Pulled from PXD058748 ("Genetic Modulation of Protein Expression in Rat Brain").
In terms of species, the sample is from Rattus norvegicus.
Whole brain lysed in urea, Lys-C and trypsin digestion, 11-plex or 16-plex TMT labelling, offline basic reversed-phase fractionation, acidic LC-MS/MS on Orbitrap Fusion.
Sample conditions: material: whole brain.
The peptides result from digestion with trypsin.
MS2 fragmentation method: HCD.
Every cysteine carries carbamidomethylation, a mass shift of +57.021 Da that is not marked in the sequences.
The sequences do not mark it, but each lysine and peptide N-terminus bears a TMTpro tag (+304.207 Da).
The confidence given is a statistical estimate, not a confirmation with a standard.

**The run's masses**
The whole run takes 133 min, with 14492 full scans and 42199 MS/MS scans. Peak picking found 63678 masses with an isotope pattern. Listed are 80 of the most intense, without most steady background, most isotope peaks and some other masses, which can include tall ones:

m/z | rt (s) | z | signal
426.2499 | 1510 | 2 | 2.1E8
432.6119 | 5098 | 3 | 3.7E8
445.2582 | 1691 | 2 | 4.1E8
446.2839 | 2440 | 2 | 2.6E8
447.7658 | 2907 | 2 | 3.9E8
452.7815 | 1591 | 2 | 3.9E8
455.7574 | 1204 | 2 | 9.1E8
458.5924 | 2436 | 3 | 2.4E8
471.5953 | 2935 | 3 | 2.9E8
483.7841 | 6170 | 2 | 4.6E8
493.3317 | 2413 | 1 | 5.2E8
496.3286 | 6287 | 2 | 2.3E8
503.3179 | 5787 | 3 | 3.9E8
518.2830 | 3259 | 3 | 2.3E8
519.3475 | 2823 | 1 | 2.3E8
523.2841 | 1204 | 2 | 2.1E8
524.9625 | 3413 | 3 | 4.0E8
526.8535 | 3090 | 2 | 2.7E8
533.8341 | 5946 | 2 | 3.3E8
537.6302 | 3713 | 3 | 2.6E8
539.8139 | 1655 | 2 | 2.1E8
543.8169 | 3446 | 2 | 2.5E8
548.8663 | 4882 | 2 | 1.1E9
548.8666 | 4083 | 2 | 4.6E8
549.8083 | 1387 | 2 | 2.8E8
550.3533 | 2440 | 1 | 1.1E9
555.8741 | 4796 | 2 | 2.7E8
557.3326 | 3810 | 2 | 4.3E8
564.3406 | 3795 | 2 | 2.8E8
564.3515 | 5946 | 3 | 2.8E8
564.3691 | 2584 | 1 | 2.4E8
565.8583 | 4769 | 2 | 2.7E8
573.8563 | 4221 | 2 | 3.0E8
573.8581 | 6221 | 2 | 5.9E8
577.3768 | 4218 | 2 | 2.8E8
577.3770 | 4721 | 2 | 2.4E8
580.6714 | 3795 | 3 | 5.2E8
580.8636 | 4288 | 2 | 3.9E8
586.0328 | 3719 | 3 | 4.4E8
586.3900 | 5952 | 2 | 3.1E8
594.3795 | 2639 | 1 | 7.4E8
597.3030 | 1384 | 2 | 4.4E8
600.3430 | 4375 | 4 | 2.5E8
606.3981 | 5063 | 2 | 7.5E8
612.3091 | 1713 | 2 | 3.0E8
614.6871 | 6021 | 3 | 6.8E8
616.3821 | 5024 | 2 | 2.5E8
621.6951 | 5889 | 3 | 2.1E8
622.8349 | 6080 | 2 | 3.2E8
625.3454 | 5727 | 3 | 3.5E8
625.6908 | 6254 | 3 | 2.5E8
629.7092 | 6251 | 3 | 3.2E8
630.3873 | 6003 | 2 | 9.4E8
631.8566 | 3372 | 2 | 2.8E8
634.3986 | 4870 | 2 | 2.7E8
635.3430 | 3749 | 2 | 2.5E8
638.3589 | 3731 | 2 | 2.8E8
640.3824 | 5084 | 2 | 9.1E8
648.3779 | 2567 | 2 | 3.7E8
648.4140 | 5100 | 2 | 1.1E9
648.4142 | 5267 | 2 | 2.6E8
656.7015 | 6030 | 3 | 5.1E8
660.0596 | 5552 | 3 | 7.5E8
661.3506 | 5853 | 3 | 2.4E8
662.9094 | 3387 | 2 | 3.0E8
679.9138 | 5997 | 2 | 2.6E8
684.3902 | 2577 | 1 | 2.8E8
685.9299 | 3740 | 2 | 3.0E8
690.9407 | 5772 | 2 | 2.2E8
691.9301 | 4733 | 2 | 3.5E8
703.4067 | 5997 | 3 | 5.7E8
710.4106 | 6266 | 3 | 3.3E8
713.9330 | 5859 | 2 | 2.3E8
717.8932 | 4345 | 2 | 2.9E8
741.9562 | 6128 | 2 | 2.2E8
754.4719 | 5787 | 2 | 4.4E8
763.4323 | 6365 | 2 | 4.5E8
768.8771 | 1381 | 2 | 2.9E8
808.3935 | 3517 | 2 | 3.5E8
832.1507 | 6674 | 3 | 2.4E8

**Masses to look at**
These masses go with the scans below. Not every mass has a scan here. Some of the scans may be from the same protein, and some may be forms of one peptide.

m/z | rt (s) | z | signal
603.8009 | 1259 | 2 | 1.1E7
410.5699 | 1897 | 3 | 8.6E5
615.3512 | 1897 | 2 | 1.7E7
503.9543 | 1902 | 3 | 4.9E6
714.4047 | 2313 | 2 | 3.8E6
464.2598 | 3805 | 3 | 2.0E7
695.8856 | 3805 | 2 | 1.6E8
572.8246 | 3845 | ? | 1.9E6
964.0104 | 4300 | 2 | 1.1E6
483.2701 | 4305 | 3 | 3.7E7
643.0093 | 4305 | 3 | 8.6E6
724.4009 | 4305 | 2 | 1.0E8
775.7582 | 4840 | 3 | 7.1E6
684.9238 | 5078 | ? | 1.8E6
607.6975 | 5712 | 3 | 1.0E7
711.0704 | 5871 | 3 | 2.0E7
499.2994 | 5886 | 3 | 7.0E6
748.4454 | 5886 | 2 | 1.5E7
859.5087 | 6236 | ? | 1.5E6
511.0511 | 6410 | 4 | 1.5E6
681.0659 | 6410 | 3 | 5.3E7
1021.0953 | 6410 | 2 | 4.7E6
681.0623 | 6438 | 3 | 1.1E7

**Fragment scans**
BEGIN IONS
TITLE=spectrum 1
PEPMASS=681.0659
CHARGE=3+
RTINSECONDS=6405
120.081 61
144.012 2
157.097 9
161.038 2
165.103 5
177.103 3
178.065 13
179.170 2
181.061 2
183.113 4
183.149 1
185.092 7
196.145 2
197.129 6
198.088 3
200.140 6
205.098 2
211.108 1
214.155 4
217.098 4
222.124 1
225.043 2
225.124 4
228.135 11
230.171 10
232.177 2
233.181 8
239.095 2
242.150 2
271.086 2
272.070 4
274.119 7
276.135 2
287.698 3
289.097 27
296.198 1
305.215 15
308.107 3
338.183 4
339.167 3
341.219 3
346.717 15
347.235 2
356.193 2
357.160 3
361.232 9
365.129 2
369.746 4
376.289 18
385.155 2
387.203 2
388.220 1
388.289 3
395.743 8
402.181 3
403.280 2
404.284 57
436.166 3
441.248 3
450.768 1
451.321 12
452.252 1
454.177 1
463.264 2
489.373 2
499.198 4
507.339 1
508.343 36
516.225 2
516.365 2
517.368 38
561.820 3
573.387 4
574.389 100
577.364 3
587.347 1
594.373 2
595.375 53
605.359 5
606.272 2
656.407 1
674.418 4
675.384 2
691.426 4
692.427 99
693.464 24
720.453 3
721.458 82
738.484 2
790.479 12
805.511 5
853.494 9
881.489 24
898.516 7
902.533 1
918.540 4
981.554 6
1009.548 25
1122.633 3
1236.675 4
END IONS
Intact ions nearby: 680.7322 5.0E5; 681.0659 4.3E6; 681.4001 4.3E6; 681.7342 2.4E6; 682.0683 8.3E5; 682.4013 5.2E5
Peak annotations: imm F at 120.081, int. PS-CO at 157.097, int. GF-CO at 177.103, int. PS at 185.092, int. LN-CO at 200.140, int. GF at 205.098, int. QL-CO at 214.155, int. LN at 228.135, int. QL at 242.150, int. CQ at 289.097, cleaved tag at 305.215, int. FC at 308.107, int. LNL at 341.219, y4++ at 346.717, int. QLN at 356.193, int. GFC at 365.129, a1 at 376.289, int. CQL at 402.181, b1 at 404.284, int. FCQ at 436.166, y1 at 451.321, a2 at 489.373, y2 at 508.343, int. CQLN at 516.225, b2 at 517.368, b3 at 574.389, y3-H2O at 577.364, y3 at 595.375, y4-H2O at 674.418, p-NH3+++ at 675.384, y4 at 692.427, a4 at 693.464, b4 at 721.458, y5 at 805.511, a5 at 853.494, b5 at 881.489, y6-NH3 at 902.533, a6 at 981.554, b6 at 1009.548, b7 at 1122.633, b8 at 1236.675
Best hit: VLGFCQLNLPSGK (0.99)

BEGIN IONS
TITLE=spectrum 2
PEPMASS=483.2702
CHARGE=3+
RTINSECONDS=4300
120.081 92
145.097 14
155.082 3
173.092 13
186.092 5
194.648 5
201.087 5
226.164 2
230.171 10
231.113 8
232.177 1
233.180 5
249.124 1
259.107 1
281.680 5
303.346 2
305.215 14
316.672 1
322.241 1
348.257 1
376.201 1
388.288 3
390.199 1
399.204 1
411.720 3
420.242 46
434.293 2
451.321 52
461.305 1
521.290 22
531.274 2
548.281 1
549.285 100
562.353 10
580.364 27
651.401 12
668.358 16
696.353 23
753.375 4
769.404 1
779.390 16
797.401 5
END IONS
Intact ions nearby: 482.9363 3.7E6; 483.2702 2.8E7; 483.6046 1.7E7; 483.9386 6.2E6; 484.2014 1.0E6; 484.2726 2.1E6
Peak annotations: imm F at 120.081, int. TA-CO at 145.097, int. TA-H2O at 155.082, int. TA at 173.092, int. AE at 201.087, y1++ at 226.164, int. FT-H2O at 231.113, int. FT at 249.124, y2-H2O++ at 281.680, cleaved tag at 305.215, b1 at 420.242, y1-NH3 at 434.293, y1 at 451.321, a2 at 521.290, b2-H2O at 531.274, b2 at 549.285, y2-H2O at 562.353, y2 at 580.364, y3 at 651.401, a3 at 668.358, b3 at 696.353, a4 at 769.404, b4-H2O at 779.390, b4 at 797.401
Best hit: DEFTAEK (0.98)

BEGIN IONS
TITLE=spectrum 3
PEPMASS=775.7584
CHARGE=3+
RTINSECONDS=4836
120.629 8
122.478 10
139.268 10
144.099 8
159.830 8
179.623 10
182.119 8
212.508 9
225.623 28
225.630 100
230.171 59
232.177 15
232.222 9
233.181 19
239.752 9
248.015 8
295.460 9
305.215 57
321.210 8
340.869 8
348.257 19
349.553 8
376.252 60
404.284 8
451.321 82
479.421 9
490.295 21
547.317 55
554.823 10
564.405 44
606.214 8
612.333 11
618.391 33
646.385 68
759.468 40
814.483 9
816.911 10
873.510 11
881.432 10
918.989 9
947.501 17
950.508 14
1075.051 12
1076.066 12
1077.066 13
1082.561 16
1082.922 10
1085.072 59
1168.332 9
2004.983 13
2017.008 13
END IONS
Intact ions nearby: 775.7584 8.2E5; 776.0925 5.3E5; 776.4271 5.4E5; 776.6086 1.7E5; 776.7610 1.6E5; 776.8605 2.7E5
Peak annotations: cleaved tag at 305.215, a1 at 348.257, b1 at 376.252, y1 at 451.321, b2 at 490.295, b3 at 547.317, y2 at 564.405, a4 at 618.391, b4 at 646.385, b5 at 759.468, b12++ at 816.911, b6 at 873.510, b13++ at 881.432
Best hit: ANGVLNTEDREEEIK (0.99)

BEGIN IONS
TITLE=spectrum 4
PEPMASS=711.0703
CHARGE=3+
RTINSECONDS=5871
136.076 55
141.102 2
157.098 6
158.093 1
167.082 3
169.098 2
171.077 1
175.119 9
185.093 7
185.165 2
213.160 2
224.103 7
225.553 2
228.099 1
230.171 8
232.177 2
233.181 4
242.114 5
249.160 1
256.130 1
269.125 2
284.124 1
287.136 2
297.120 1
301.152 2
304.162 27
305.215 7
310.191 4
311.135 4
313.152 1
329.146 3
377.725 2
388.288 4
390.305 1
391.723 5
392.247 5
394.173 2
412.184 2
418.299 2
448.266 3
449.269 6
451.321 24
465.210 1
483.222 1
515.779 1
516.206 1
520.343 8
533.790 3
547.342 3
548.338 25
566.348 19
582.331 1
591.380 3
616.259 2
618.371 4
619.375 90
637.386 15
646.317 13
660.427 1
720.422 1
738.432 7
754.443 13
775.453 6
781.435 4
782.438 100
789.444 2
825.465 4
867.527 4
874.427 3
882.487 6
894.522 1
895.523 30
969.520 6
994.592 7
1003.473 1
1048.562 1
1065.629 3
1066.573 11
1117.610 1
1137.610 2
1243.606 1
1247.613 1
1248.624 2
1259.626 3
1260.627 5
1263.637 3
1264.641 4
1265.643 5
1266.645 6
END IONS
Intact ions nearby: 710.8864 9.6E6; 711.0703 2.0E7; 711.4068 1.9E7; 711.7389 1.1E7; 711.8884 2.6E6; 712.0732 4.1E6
Peak annotations: imm Y at 136.076, int. AP-CO at 141.102, int. GV at 157.098, int. PS-H2O at 167.082, int. AP at 169.098, int. PS at 185.093, int. IV-CO at 185.165, int. IV at 213.160, int. PSG-H2O at 224.103, int. PSG at 242.114, int. APS at 256.130, cleaved tag at 305.215, y3-H2O++ at 310.191, int. APSG at 313.152, int. PSGS at 329.146, b1 at 392.247, b2 at 449.269, y1 at 451.321, a3 at 520.343, y8++ at 533.790, b3 at 548.338, y2 at 566.348, a4 at 591.380, b4 at 619.375, y3 at 637.386, y4-H2O at 720.422, y4 at 738.432, a5 at 754.443, b5 at 782.438, y5 at 825.465, a6 at 867.527, y6 at 882.487, b6 at 895.523, y7 at 969.520, b7 at 994.592, y8-H2O at 1048.562, b8 at 1065.629, y8 at 1066.573, y9 at 1137.610
Best hit: SGVAYIVAPSGSTADK (0.99)

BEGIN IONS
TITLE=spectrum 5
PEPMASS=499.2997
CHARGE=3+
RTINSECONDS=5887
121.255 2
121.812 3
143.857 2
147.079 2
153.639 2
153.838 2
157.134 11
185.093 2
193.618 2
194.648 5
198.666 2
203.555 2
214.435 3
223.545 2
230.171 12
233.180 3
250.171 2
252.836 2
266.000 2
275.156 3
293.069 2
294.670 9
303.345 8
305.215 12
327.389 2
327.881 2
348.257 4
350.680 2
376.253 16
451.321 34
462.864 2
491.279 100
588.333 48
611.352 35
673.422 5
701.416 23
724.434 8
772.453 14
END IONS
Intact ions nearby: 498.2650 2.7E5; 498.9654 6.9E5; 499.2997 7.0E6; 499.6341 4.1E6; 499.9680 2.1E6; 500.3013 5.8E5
Peak annotations: cleaved tag at 305.215, a1 at 348.257, b1 at 376.253, y1 at 451.321, b2 at 491.279, b3 at 588.333, y2 at 611.352, a4 at 673.422, b4 at 701.416, y3 at 724.434, b5 at 772.453
Best hit: ADPLALCK (0.99)

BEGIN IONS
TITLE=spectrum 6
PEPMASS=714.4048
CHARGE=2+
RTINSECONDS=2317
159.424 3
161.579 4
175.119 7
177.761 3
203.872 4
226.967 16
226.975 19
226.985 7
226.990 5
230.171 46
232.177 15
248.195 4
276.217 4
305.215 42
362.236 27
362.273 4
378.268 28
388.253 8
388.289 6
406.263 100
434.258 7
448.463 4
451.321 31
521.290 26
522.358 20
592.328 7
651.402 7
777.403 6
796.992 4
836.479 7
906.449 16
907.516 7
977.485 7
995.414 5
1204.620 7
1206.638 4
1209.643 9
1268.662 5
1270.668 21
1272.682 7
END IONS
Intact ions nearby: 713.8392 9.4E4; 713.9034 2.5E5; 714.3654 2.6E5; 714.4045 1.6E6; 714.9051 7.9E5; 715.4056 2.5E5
Peak annotations: cleaved tag at 305.215, a1 at 378.268, b1 at 406.263, y1 at 451.321, b2 at 521.290, y2 at 522.358, b3 at 592.328, y3 at 651.402, b5 at 777.403, y5 at 836.479, b6 at 906.449, y6 at 907.516, b7 at 977.485
Best hit: TDAGQEAK (0.99)

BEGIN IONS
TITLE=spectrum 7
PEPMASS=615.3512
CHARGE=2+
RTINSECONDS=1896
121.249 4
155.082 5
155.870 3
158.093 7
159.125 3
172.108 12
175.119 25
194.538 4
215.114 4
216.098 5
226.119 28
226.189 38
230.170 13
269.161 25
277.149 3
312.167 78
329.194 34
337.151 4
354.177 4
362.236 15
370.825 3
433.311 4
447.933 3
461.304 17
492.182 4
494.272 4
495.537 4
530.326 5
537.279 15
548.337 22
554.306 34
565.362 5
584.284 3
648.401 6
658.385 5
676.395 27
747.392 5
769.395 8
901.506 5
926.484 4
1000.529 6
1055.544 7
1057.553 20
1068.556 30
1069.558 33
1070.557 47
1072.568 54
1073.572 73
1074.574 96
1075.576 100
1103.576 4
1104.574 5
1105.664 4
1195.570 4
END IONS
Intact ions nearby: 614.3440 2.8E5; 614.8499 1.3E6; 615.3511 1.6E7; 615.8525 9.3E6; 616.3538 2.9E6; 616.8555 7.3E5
Peak annotations: y1-NH3 at 158.093, y1 at 175.119, y2-NH3 at 215.114, y3-NH3 at 312.167, y3 at 329.194, int. QPQ at 354.177, b1 at 362.236, a2 at 433.311, b2 at 461.304, b3-H2O at 530.326, y5-NH3 at 537.279, b3 at 548.337, y5 at 554.306, a4 at 648.401, b4-H2O at 658.385, b4 at 676.395, y7 at 769.395, b6 at 901.506
Best hit: GVSQPQPGR (0.99)

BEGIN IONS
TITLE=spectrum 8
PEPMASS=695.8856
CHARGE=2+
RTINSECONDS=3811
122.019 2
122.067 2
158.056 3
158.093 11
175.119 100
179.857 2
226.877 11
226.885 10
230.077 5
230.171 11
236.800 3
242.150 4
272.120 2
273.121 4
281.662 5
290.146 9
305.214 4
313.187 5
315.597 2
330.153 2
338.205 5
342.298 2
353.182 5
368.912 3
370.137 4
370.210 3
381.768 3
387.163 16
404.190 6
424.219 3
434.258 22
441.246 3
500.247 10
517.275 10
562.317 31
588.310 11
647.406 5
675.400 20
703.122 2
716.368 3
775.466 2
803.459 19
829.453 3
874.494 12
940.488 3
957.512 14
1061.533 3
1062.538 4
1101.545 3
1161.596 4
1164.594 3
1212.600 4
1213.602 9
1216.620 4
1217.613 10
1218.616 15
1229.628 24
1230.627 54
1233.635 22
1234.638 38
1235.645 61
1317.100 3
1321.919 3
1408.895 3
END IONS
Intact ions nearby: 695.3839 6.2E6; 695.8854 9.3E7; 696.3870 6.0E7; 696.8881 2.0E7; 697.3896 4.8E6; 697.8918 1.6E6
Peak annotations: y1-NH3 at 158.093, y1 at 175.119, int. ND at 230.077, int. QL at 242.150, y2-NH3 at 273.121, y2 at 290.146, cleaved tag at 305.214, int. LQA at 313.187, int. QLQ at 370.210, y3-NH3 at 387.163, y3 at 404.190, b1 at 434.258, int. QLQA at 441.246, y4-NH3 at 500.247, y4 at 517.275, b2 at 562.317, y5 at 588.310, a3 at 647.406, b3 at 675.400, y6 at 716.368, a4 at 775.466, b4 at 803.459, y7 at 829.453, b5 at 874.494, y8-NH3 at 940.488, y8 at 957.512
Best hit: EQLQALNDR (0.99)

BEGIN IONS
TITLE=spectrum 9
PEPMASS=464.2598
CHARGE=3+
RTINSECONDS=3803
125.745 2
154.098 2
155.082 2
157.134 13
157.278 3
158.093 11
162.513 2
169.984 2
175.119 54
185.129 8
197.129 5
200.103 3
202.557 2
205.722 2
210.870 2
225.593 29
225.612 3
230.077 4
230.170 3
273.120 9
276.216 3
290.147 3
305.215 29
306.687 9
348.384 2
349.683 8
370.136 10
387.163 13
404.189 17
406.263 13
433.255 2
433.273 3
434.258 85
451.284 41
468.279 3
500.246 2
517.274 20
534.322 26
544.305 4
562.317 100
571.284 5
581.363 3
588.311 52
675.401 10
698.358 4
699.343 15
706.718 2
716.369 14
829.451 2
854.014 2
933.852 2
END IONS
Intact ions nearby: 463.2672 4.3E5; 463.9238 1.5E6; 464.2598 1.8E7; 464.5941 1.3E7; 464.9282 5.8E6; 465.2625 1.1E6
Same neutral mass as scan 8, in a different charge state and at about the same time. Recurring here: that scan's b3, y1, y2, y3, y4, y5, y6 and y7.
Peak annotations: int. AL-CO at 157.134, y1-NH3 at 158.093, y1 at 175.119, int. AL at 185.129, int. QA at 200.103, int. ND at 230.077, y2-NH3 at 273.120, y2 at 290.147, cleaved tag at 305.215, y6-H2O++ at 349.683, y3-NH3 at 387.163, y3 at 404.189, a1 at 406.263, b1 at 434.258, y4-NH3 at 500.246, y4 at 517.274, a2 at 534.322, b2-H2O at 544.305, b2 at 562.317, y5-NH3 at 571.284, y5 at 588.311, b3 at 675.401, y6-H2O at 698.358, y6-NH3 at 699.343, y6 at 716.369, y7 at 829.451
Best hit: EQLQALNDR (0.99)

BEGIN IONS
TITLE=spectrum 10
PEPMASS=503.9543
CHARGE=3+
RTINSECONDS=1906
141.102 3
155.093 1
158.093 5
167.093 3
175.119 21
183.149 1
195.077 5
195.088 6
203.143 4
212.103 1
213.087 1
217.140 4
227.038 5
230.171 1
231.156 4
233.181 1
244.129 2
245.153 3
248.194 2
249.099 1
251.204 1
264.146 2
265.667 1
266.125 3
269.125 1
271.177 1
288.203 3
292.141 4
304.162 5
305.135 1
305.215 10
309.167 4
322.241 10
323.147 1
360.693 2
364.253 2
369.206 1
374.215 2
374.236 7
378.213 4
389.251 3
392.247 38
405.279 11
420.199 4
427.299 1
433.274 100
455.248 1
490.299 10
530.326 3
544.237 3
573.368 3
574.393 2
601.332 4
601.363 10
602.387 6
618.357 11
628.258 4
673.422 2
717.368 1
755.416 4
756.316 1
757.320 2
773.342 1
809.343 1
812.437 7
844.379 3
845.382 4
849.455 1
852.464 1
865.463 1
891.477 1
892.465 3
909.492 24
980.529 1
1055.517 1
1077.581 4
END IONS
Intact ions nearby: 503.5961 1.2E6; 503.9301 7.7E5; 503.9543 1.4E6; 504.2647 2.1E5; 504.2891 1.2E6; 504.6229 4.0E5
Peak annotations: y1-NH3 at 158.093, int. GH-CO at 167.093, y1 at 175.119, int. GH at 195.088, int. HQ at 266.125, y2-NH3 at 271.177, y2 at 288.203, int. PGH at 292.141, cleaved tag at 305.215, int. GHQ at 323.147, y6-H2O++ at 369.206, y6++ at 378.213, y3 at 389.251, a1 at 405.279, int. PGHQ at 420.199, b1 at 433.274, y8++ at 455.248, y4 at 490.299, b2 at 530.326, a3 at 573.368, y5-NH3 at 601.332, b3 at 601.363, y5 at 618.357, y6 at 755.416, y7 at 812.437, y8-H2O at 891.477, y8-NH3 at 892.465, y8 at 909.492, y9 at 980.529, y10 at 1077.581
Best hit: QPAPGHQTTLR (0.99)

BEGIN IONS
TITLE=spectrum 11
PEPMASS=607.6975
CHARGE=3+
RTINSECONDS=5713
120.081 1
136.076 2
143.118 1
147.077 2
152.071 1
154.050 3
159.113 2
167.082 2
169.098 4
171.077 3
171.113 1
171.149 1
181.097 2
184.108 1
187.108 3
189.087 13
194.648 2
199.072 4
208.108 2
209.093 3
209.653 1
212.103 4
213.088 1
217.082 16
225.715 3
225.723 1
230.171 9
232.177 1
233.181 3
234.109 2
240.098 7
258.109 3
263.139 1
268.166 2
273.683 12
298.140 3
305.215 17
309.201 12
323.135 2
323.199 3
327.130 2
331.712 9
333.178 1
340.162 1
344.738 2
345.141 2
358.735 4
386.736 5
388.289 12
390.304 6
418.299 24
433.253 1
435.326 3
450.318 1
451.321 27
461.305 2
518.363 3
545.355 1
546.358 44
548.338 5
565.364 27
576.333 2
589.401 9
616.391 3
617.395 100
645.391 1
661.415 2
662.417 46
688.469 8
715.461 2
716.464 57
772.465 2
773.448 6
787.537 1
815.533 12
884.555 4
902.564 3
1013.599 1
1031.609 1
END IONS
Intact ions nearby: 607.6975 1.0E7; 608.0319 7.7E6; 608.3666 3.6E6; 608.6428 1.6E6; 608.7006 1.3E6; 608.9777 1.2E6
Peak annotations: int. AV-CO at 143.118, int. VS-CO at 159.113, int. VS-H2O at 169.098, int. AV at 171.113, int. PN-CO at 184.108, int. VS at 187.108, int. SE-CO at 189.087, int. SE-H2O at 199.072, int. PN at 212.103, int. SE at 217.082, int. EQ-H2O at 240.098, int. EQ at 258.109, cleaved tag at 305.215, y3-NH3++ at 323.199, int. SEQ-H2O at 327.130, y3++ at 331.712, int. QPN at 340.162, int. SEQ at 345.141, a1 at 390.304, b1 at 418.299, y1 at 451.321, a2 at 518.363, b2 at 546.358, y2-NH3 at 548.338, y2 at 565.364, a3 at 589.401, b3 at 617.395, y3-NH3 at 645.391, y3 at 662.417, a4 at 688.469, b4 at 716.464, y4-H2O at 772.465, y4-NH3 at 773.448, a5 at 787.537, b5 at 815.533, b6-H2O at 884.555, b6 at 902.564, b7-H2O at 1013.599, b7 at 1031.609
Best hit: LQAVVSEQPNK (0.99)

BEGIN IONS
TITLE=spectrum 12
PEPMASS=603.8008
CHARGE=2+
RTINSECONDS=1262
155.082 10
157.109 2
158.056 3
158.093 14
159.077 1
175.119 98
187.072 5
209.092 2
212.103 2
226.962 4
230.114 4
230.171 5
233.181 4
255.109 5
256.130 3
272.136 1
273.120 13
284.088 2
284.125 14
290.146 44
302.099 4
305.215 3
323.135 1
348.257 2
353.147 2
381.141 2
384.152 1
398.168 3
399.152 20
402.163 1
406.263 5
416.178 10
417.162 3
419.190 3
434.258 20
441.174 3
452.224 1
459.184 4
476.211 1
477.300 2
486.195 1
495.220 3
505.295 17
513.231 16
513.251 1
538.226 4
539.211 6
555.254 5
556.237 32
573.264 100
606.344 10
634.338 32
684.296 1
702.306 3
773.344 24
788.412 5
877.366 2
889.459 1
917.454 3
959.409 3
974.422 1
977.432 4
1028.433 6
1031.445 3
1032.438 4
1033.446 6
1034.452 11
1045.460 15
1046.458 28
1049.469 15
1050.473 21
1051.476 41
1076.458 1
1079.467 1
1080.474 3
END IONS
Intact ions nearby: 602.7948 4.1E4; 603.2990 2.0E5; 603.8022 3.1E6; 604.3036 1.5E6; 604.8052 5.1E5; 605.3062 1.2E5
Peak annotations: int. PG at 155.082, y1-H2O at 157.109, y1-NH3 at 158.093, int. GE-CO at 159.077, y1 at 175.119, int. GE at 187.072, y2-H2O at 272.136, y2-NH3 at 273.120, int. GED-H2O at 284.088, int. EPG at 284.125, y2 at 290.146, int. GED at 302.099, cleaved tag at 305.215, int. PGED at 399.152, y3-NH3 at 402.163, a1 at 406.263, y3 at 419.190, b1 at 434.258, y4-NH3 at 459.184, y4 at 476.211, a2 at 477.300, b2 at 505.295, y5-H2O at 555.254, y5-NH3 at 556.237, y5 at 573.264, a3 at 606.344, b3 at 634.338, y6-H2O at 684.296, y6 at 702.306, y7 at 773.344, b5 at 788.412, a6 at 889.459, b6 at 917.454
Best hit: EAEPGEDR (0.99)

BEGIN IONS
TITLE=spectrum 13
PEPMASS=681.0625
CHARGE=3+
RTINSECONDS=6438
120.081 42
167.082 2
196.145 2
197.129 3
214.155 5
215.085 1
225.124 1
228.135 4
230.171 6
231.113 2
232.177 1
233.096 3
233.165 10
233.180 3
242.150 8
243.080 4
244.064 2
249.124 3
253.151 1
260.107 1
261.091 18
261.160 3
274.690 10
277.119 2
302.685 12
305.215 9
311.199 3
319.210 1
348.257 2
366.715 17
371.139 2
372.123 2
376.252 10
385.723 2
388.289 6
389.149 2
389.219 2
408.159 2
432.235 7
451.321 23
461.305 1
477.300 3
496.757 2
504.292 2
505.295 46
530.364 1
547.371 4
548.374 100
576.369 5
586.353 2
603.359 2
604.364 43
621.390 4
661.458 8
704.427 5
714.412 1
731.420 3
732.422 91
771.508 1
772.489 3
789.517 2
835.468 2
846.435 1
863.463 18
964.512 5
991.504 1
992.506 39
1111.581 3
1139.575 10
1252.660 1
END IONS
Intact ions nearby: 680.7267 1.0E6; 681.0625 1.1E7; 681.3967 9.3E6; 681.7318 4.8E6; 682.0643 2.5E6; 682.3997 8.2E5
Peak annotations: imm F at 120.081, int. IQ-CO at 214.155, int. VQ at 228.135, int. ME-CO at 233.096, int. FI-CO at 233.165, int. IQ at 242.150, int. ME-H2O at 243.080, int. EF-CO at 249.124, int. QM at 260.107, int. ME at 261.091, int. FI at 261.160, y2++ at 274.690, int. EF at 277.119, cleaved tag at 305.215, a1 at 348.257, int. QME-H2O at 371.139, b1 at 376.252, int. QME at 389.149, int. FIQ at 389.219, int. MEF at 408.159, y1 at 451.321, a2 at 477.300, b2 at 505.295, y2-H2O at 530.364, y2 at 548.374, a3 at 576.369, b3-H2O at 586.353, b3 at 604.364, y3 at 661.458, a4 at 704.427, b4-H2O at 714.412, b4 at 732.422, y4-H2O at 771.508, y4-NH3 at 772.489, y4 at 789.517, a5 at 835.468, b5-NH3 at 846.435, b5 at 863.463, a6 at 964.512, b6 at 992.506, a7 at 1111.581, b7 at 1139.575, b8 at 1252.660
Best hit: AEVQMEFIQLPK (0.99)

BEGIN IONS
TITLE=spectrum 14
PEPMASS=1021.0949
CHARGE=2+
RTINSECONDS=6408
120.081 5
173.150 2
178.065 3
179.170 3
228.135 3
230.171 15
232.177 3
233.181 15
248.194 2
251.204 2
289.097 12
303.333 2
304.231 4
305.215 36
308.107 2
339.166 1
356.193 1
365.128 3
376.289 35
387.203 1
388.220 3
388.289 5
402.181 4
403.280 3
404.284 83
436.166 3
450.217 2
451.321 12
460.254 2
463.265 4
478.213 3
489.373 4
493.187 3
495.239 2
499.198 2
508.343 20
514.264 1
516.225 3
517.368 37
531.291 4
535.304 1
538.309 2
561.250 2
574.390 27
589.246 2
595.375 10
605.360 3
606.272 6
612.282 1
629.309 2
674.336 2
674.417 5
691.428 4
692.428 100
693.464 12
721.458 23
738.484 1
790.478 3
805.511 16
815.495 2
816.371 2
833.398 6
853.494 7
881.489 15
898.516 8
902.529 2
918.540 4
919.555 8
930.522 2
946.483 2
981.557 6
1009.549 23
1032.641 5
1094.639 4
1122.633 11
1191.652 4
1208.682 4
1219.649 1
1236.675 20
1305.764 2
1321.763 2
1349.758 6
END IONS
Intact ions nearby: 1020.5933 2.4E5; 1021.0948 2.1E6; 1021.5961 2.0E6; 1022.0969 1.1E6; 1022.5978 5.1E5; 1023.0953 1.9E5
The same neutral mass as scan 1, in a different charge state and at about the same time. Shared peaks include scan 1's b6, b7, b8, y1, y2, y3, y4 and y5.
Peak annotations: imm F at 120.081, int. LN at 228.135, int. CQ at 289.097, cleaved tag at 305.215, int. FC at 308.107, int. QLN at 356.193, int. GFC at 365.128, a1 at 376.289, int. CQL at 402.181, b1 at 404.284, int. FCQ at 436.166, y1 at 451.321, int. LGFC at 478.213, a2 at 489.373, int. GFCQ at 493.187, y2 at 508.343, int. CQLN at 516.225, b2 at 517.368, b3 at 574.390, y3 at 595.375, y4-H2O at 674.417, y4 at 692.428, a4 at 693.464, b4 at 721.458, y5 at 805.511, a5 at 853.494, b5 at 881.489, y6-NH3 at 902.529, y6 at 919.555, a6 at 981.557, b6 at 1009.549, y7 at 1032.641, a7 at 1094.639, b7 at 1122.633, a8 at 1208.682, b8-NH3 at 1219.649, b8 at 1236.675, a9 at 1321.763, b9 at 1349.758
Best hit: VLGFCQLNLPSGK (0.99)

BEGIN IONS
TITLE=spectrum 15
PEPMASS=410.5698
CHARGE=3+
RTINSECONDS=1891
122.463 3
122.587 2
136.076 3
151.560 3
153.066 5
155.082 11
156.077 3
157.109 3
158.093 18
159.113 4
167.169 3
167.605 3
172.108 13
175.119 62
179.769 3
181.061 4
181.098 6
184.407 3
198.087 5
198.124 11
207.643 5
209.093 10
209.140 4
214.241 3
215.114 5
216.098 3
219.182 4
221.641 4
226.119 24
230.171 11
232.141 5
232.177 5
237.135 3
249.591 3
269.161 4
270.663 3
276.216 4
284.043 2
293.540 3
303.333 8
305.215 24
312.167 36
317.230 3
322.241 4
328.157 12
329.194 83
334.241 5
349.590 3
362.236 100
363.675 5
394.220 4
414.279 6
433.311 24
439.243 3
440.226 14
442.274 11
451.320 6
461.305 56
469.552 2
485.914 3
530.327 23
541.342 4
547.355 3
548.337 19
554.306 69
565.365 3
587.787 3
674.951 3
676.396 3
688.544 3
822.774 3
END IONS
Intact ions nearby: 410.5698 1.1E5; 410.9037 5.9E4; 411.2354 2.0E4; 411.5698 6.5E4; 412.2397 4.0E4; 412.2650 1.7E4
The same neutral mass as scan 7, at another charge and at about the same time. The peaks in common include scan 7's b1, b2, b3, b4, y1, y3 and y5.
Peak annotations: int. PG at 155.082, y1-H2O at 157.109, y1-NH3 at 158.093, y1 at 175.119, int. SQ-H2O at 198.087, int. QP-CO at 198.124, y2-NH3 at 215.114, int. SQ at 216.098, int. QP at 226.119, y2 at 232.141, cleaved tag at 305.215, y3-NH3 at 312.167, y3 at 329.194, a1 at 334.241, b1 at 362.236, a2 at 433.311, y4-H2O at 439.243, y4-NH3 at 440.226, b2 at 461.305, b3-H2O at 530.327, b3 at 548.337, y5 at 554.306, b4 at 676.396
Best hit: GVSQPQPGR (0.99)

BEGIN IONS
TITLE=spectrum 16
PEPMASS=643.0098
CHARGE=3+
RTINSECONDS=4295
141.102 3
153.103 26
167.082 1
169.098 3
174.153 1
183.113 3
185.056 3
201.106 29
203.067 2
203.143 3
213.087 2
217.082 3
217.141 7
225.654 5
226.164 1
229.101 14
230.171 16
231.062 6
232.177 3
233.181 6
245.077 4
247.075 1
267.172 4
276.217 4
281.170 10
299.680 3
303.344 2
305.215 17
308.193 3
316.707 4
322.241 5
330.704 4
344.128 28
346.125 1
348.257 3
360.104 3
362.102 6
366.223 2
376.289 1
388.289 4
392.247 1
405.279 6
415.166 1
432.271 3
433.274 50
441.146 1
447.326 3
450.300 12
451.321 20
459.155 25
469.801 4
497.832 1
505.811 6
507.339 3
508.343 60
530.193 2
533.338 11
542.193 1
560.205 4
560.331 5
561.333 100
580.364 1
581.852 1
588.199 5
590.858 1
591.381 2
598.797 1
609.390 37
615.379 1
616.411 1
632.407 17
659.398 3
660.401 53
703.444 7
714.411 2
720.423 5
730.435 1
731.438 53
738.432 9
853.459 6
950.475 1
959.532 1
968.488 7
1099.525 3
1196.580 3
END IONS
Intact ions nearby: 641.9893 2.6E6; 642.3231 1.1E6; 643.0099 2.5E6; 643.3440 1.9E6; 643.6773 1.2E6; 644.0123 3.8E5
Peak annotations: int. AP-CO at 141.102, int. AP at 169.098, int. PM-CO at 201.106, int. DD-CO at 203.067, int. DE-CO at 217.082, y1++ at 226.164, int. PM at 229.101, int. DD at 231.062, int. DE at 245.077, int. MD at 247.075, cleaved tag at 305.215, int. PMD at 344.128, int. DET at 346.125, int. DDE at 360.104, int. MDD at 362.102, a1 at 405.279, int. APMD at 415.166, b1 at 433.274, y1 at 451.321, int. PMDD at 459.155, y2 at 508.343, a2 at 533.338, b2 at 561.333, int. PMDDE at 588.199, y3-H2O at 591.381, y8++ at 598.797, y3 at 609.390, a3 at 632.407, b3 at 660.401, a4 at 703.444, b4-NH3 at 714.411, y4-H2O at 720.423, b4 at 731.438, y4 at 738.432, y5 at 853.459, y6-H2O at 950.475, b6 at 959.532, y6 at 968.488, y7 at 1099.525, y8 at 1196.580
Best hit: QQVAPMDDETGK (0.99)

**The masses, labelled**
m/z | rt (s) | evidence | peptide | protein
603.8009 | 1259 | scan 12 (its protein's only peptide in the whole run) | EAEPGEDR | Naa30 (rests on one peptide)
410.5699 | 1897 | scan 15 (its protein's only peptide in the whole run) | GVSQPQPGR | Tagln2 (rests on one peptide)
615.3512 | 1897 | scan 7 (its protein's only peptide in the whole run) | GVSQPQPGR | Tagln2 (rests on one peptide)
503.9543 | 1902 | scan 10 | QPAPGHQTTLR | C3
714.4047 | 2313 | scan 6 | TDAGQEAK | C3
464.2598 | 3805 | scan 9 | EQLQALNDR | Nefh
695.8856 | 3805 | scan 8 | EQLQALNDR | Nefh
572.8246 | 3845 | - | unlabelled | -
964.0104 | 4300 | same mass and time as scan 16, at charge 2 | QQVAPMDDETGK | Sptan1
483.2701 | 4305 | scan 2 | DEFTAEK | Map2
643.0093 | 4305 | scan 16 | QQVAPMDDETGK | Sptan1
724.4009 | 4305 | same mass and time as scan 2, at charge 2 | DEFTAEK | Map2
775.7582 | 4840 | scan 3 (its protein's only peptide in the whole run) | ANGVLNTEDREEEIK | Erc2 (rests on one peptide)
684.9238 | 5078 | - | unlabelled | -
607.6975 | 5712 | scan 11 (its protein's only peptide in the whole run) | LQAVVSEQPNK | Ktn1 (rests on one peptide)
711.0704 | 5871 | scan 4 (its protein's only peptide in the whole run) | SGVAYIVAPSGSTADK | Atic (rests on one peptide)
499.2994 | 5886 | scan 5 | ADPLALCK | Gprin1
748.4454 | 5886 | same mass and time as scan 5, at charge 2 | ADPLALCK | Gprin1
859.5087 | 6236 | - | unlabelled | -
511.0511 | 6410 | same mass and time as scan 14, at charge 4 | VLGFCQLNLPSGK | Atp1a2
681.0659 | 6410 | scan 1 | VLGFCQLNLPSGK | Atp1a2
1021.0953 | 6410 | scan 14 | VLGFCQLNLPSGK | Atp1a2
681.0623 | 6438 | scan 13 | AEVQMEFIQLPK | Map2

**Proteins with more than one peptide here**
- Scans 2 and 13: 2 peptides of Microtubule-associated protein 2 (Map2, P15146). These scans cover residues 930-936 and 1197-1208 of its 1861 residues.
- Scans 6 and 10: 2 peptides of Complement C3 (C3, P01026). These scans cover residues 478-485 and 573-583 of its 1663 residues.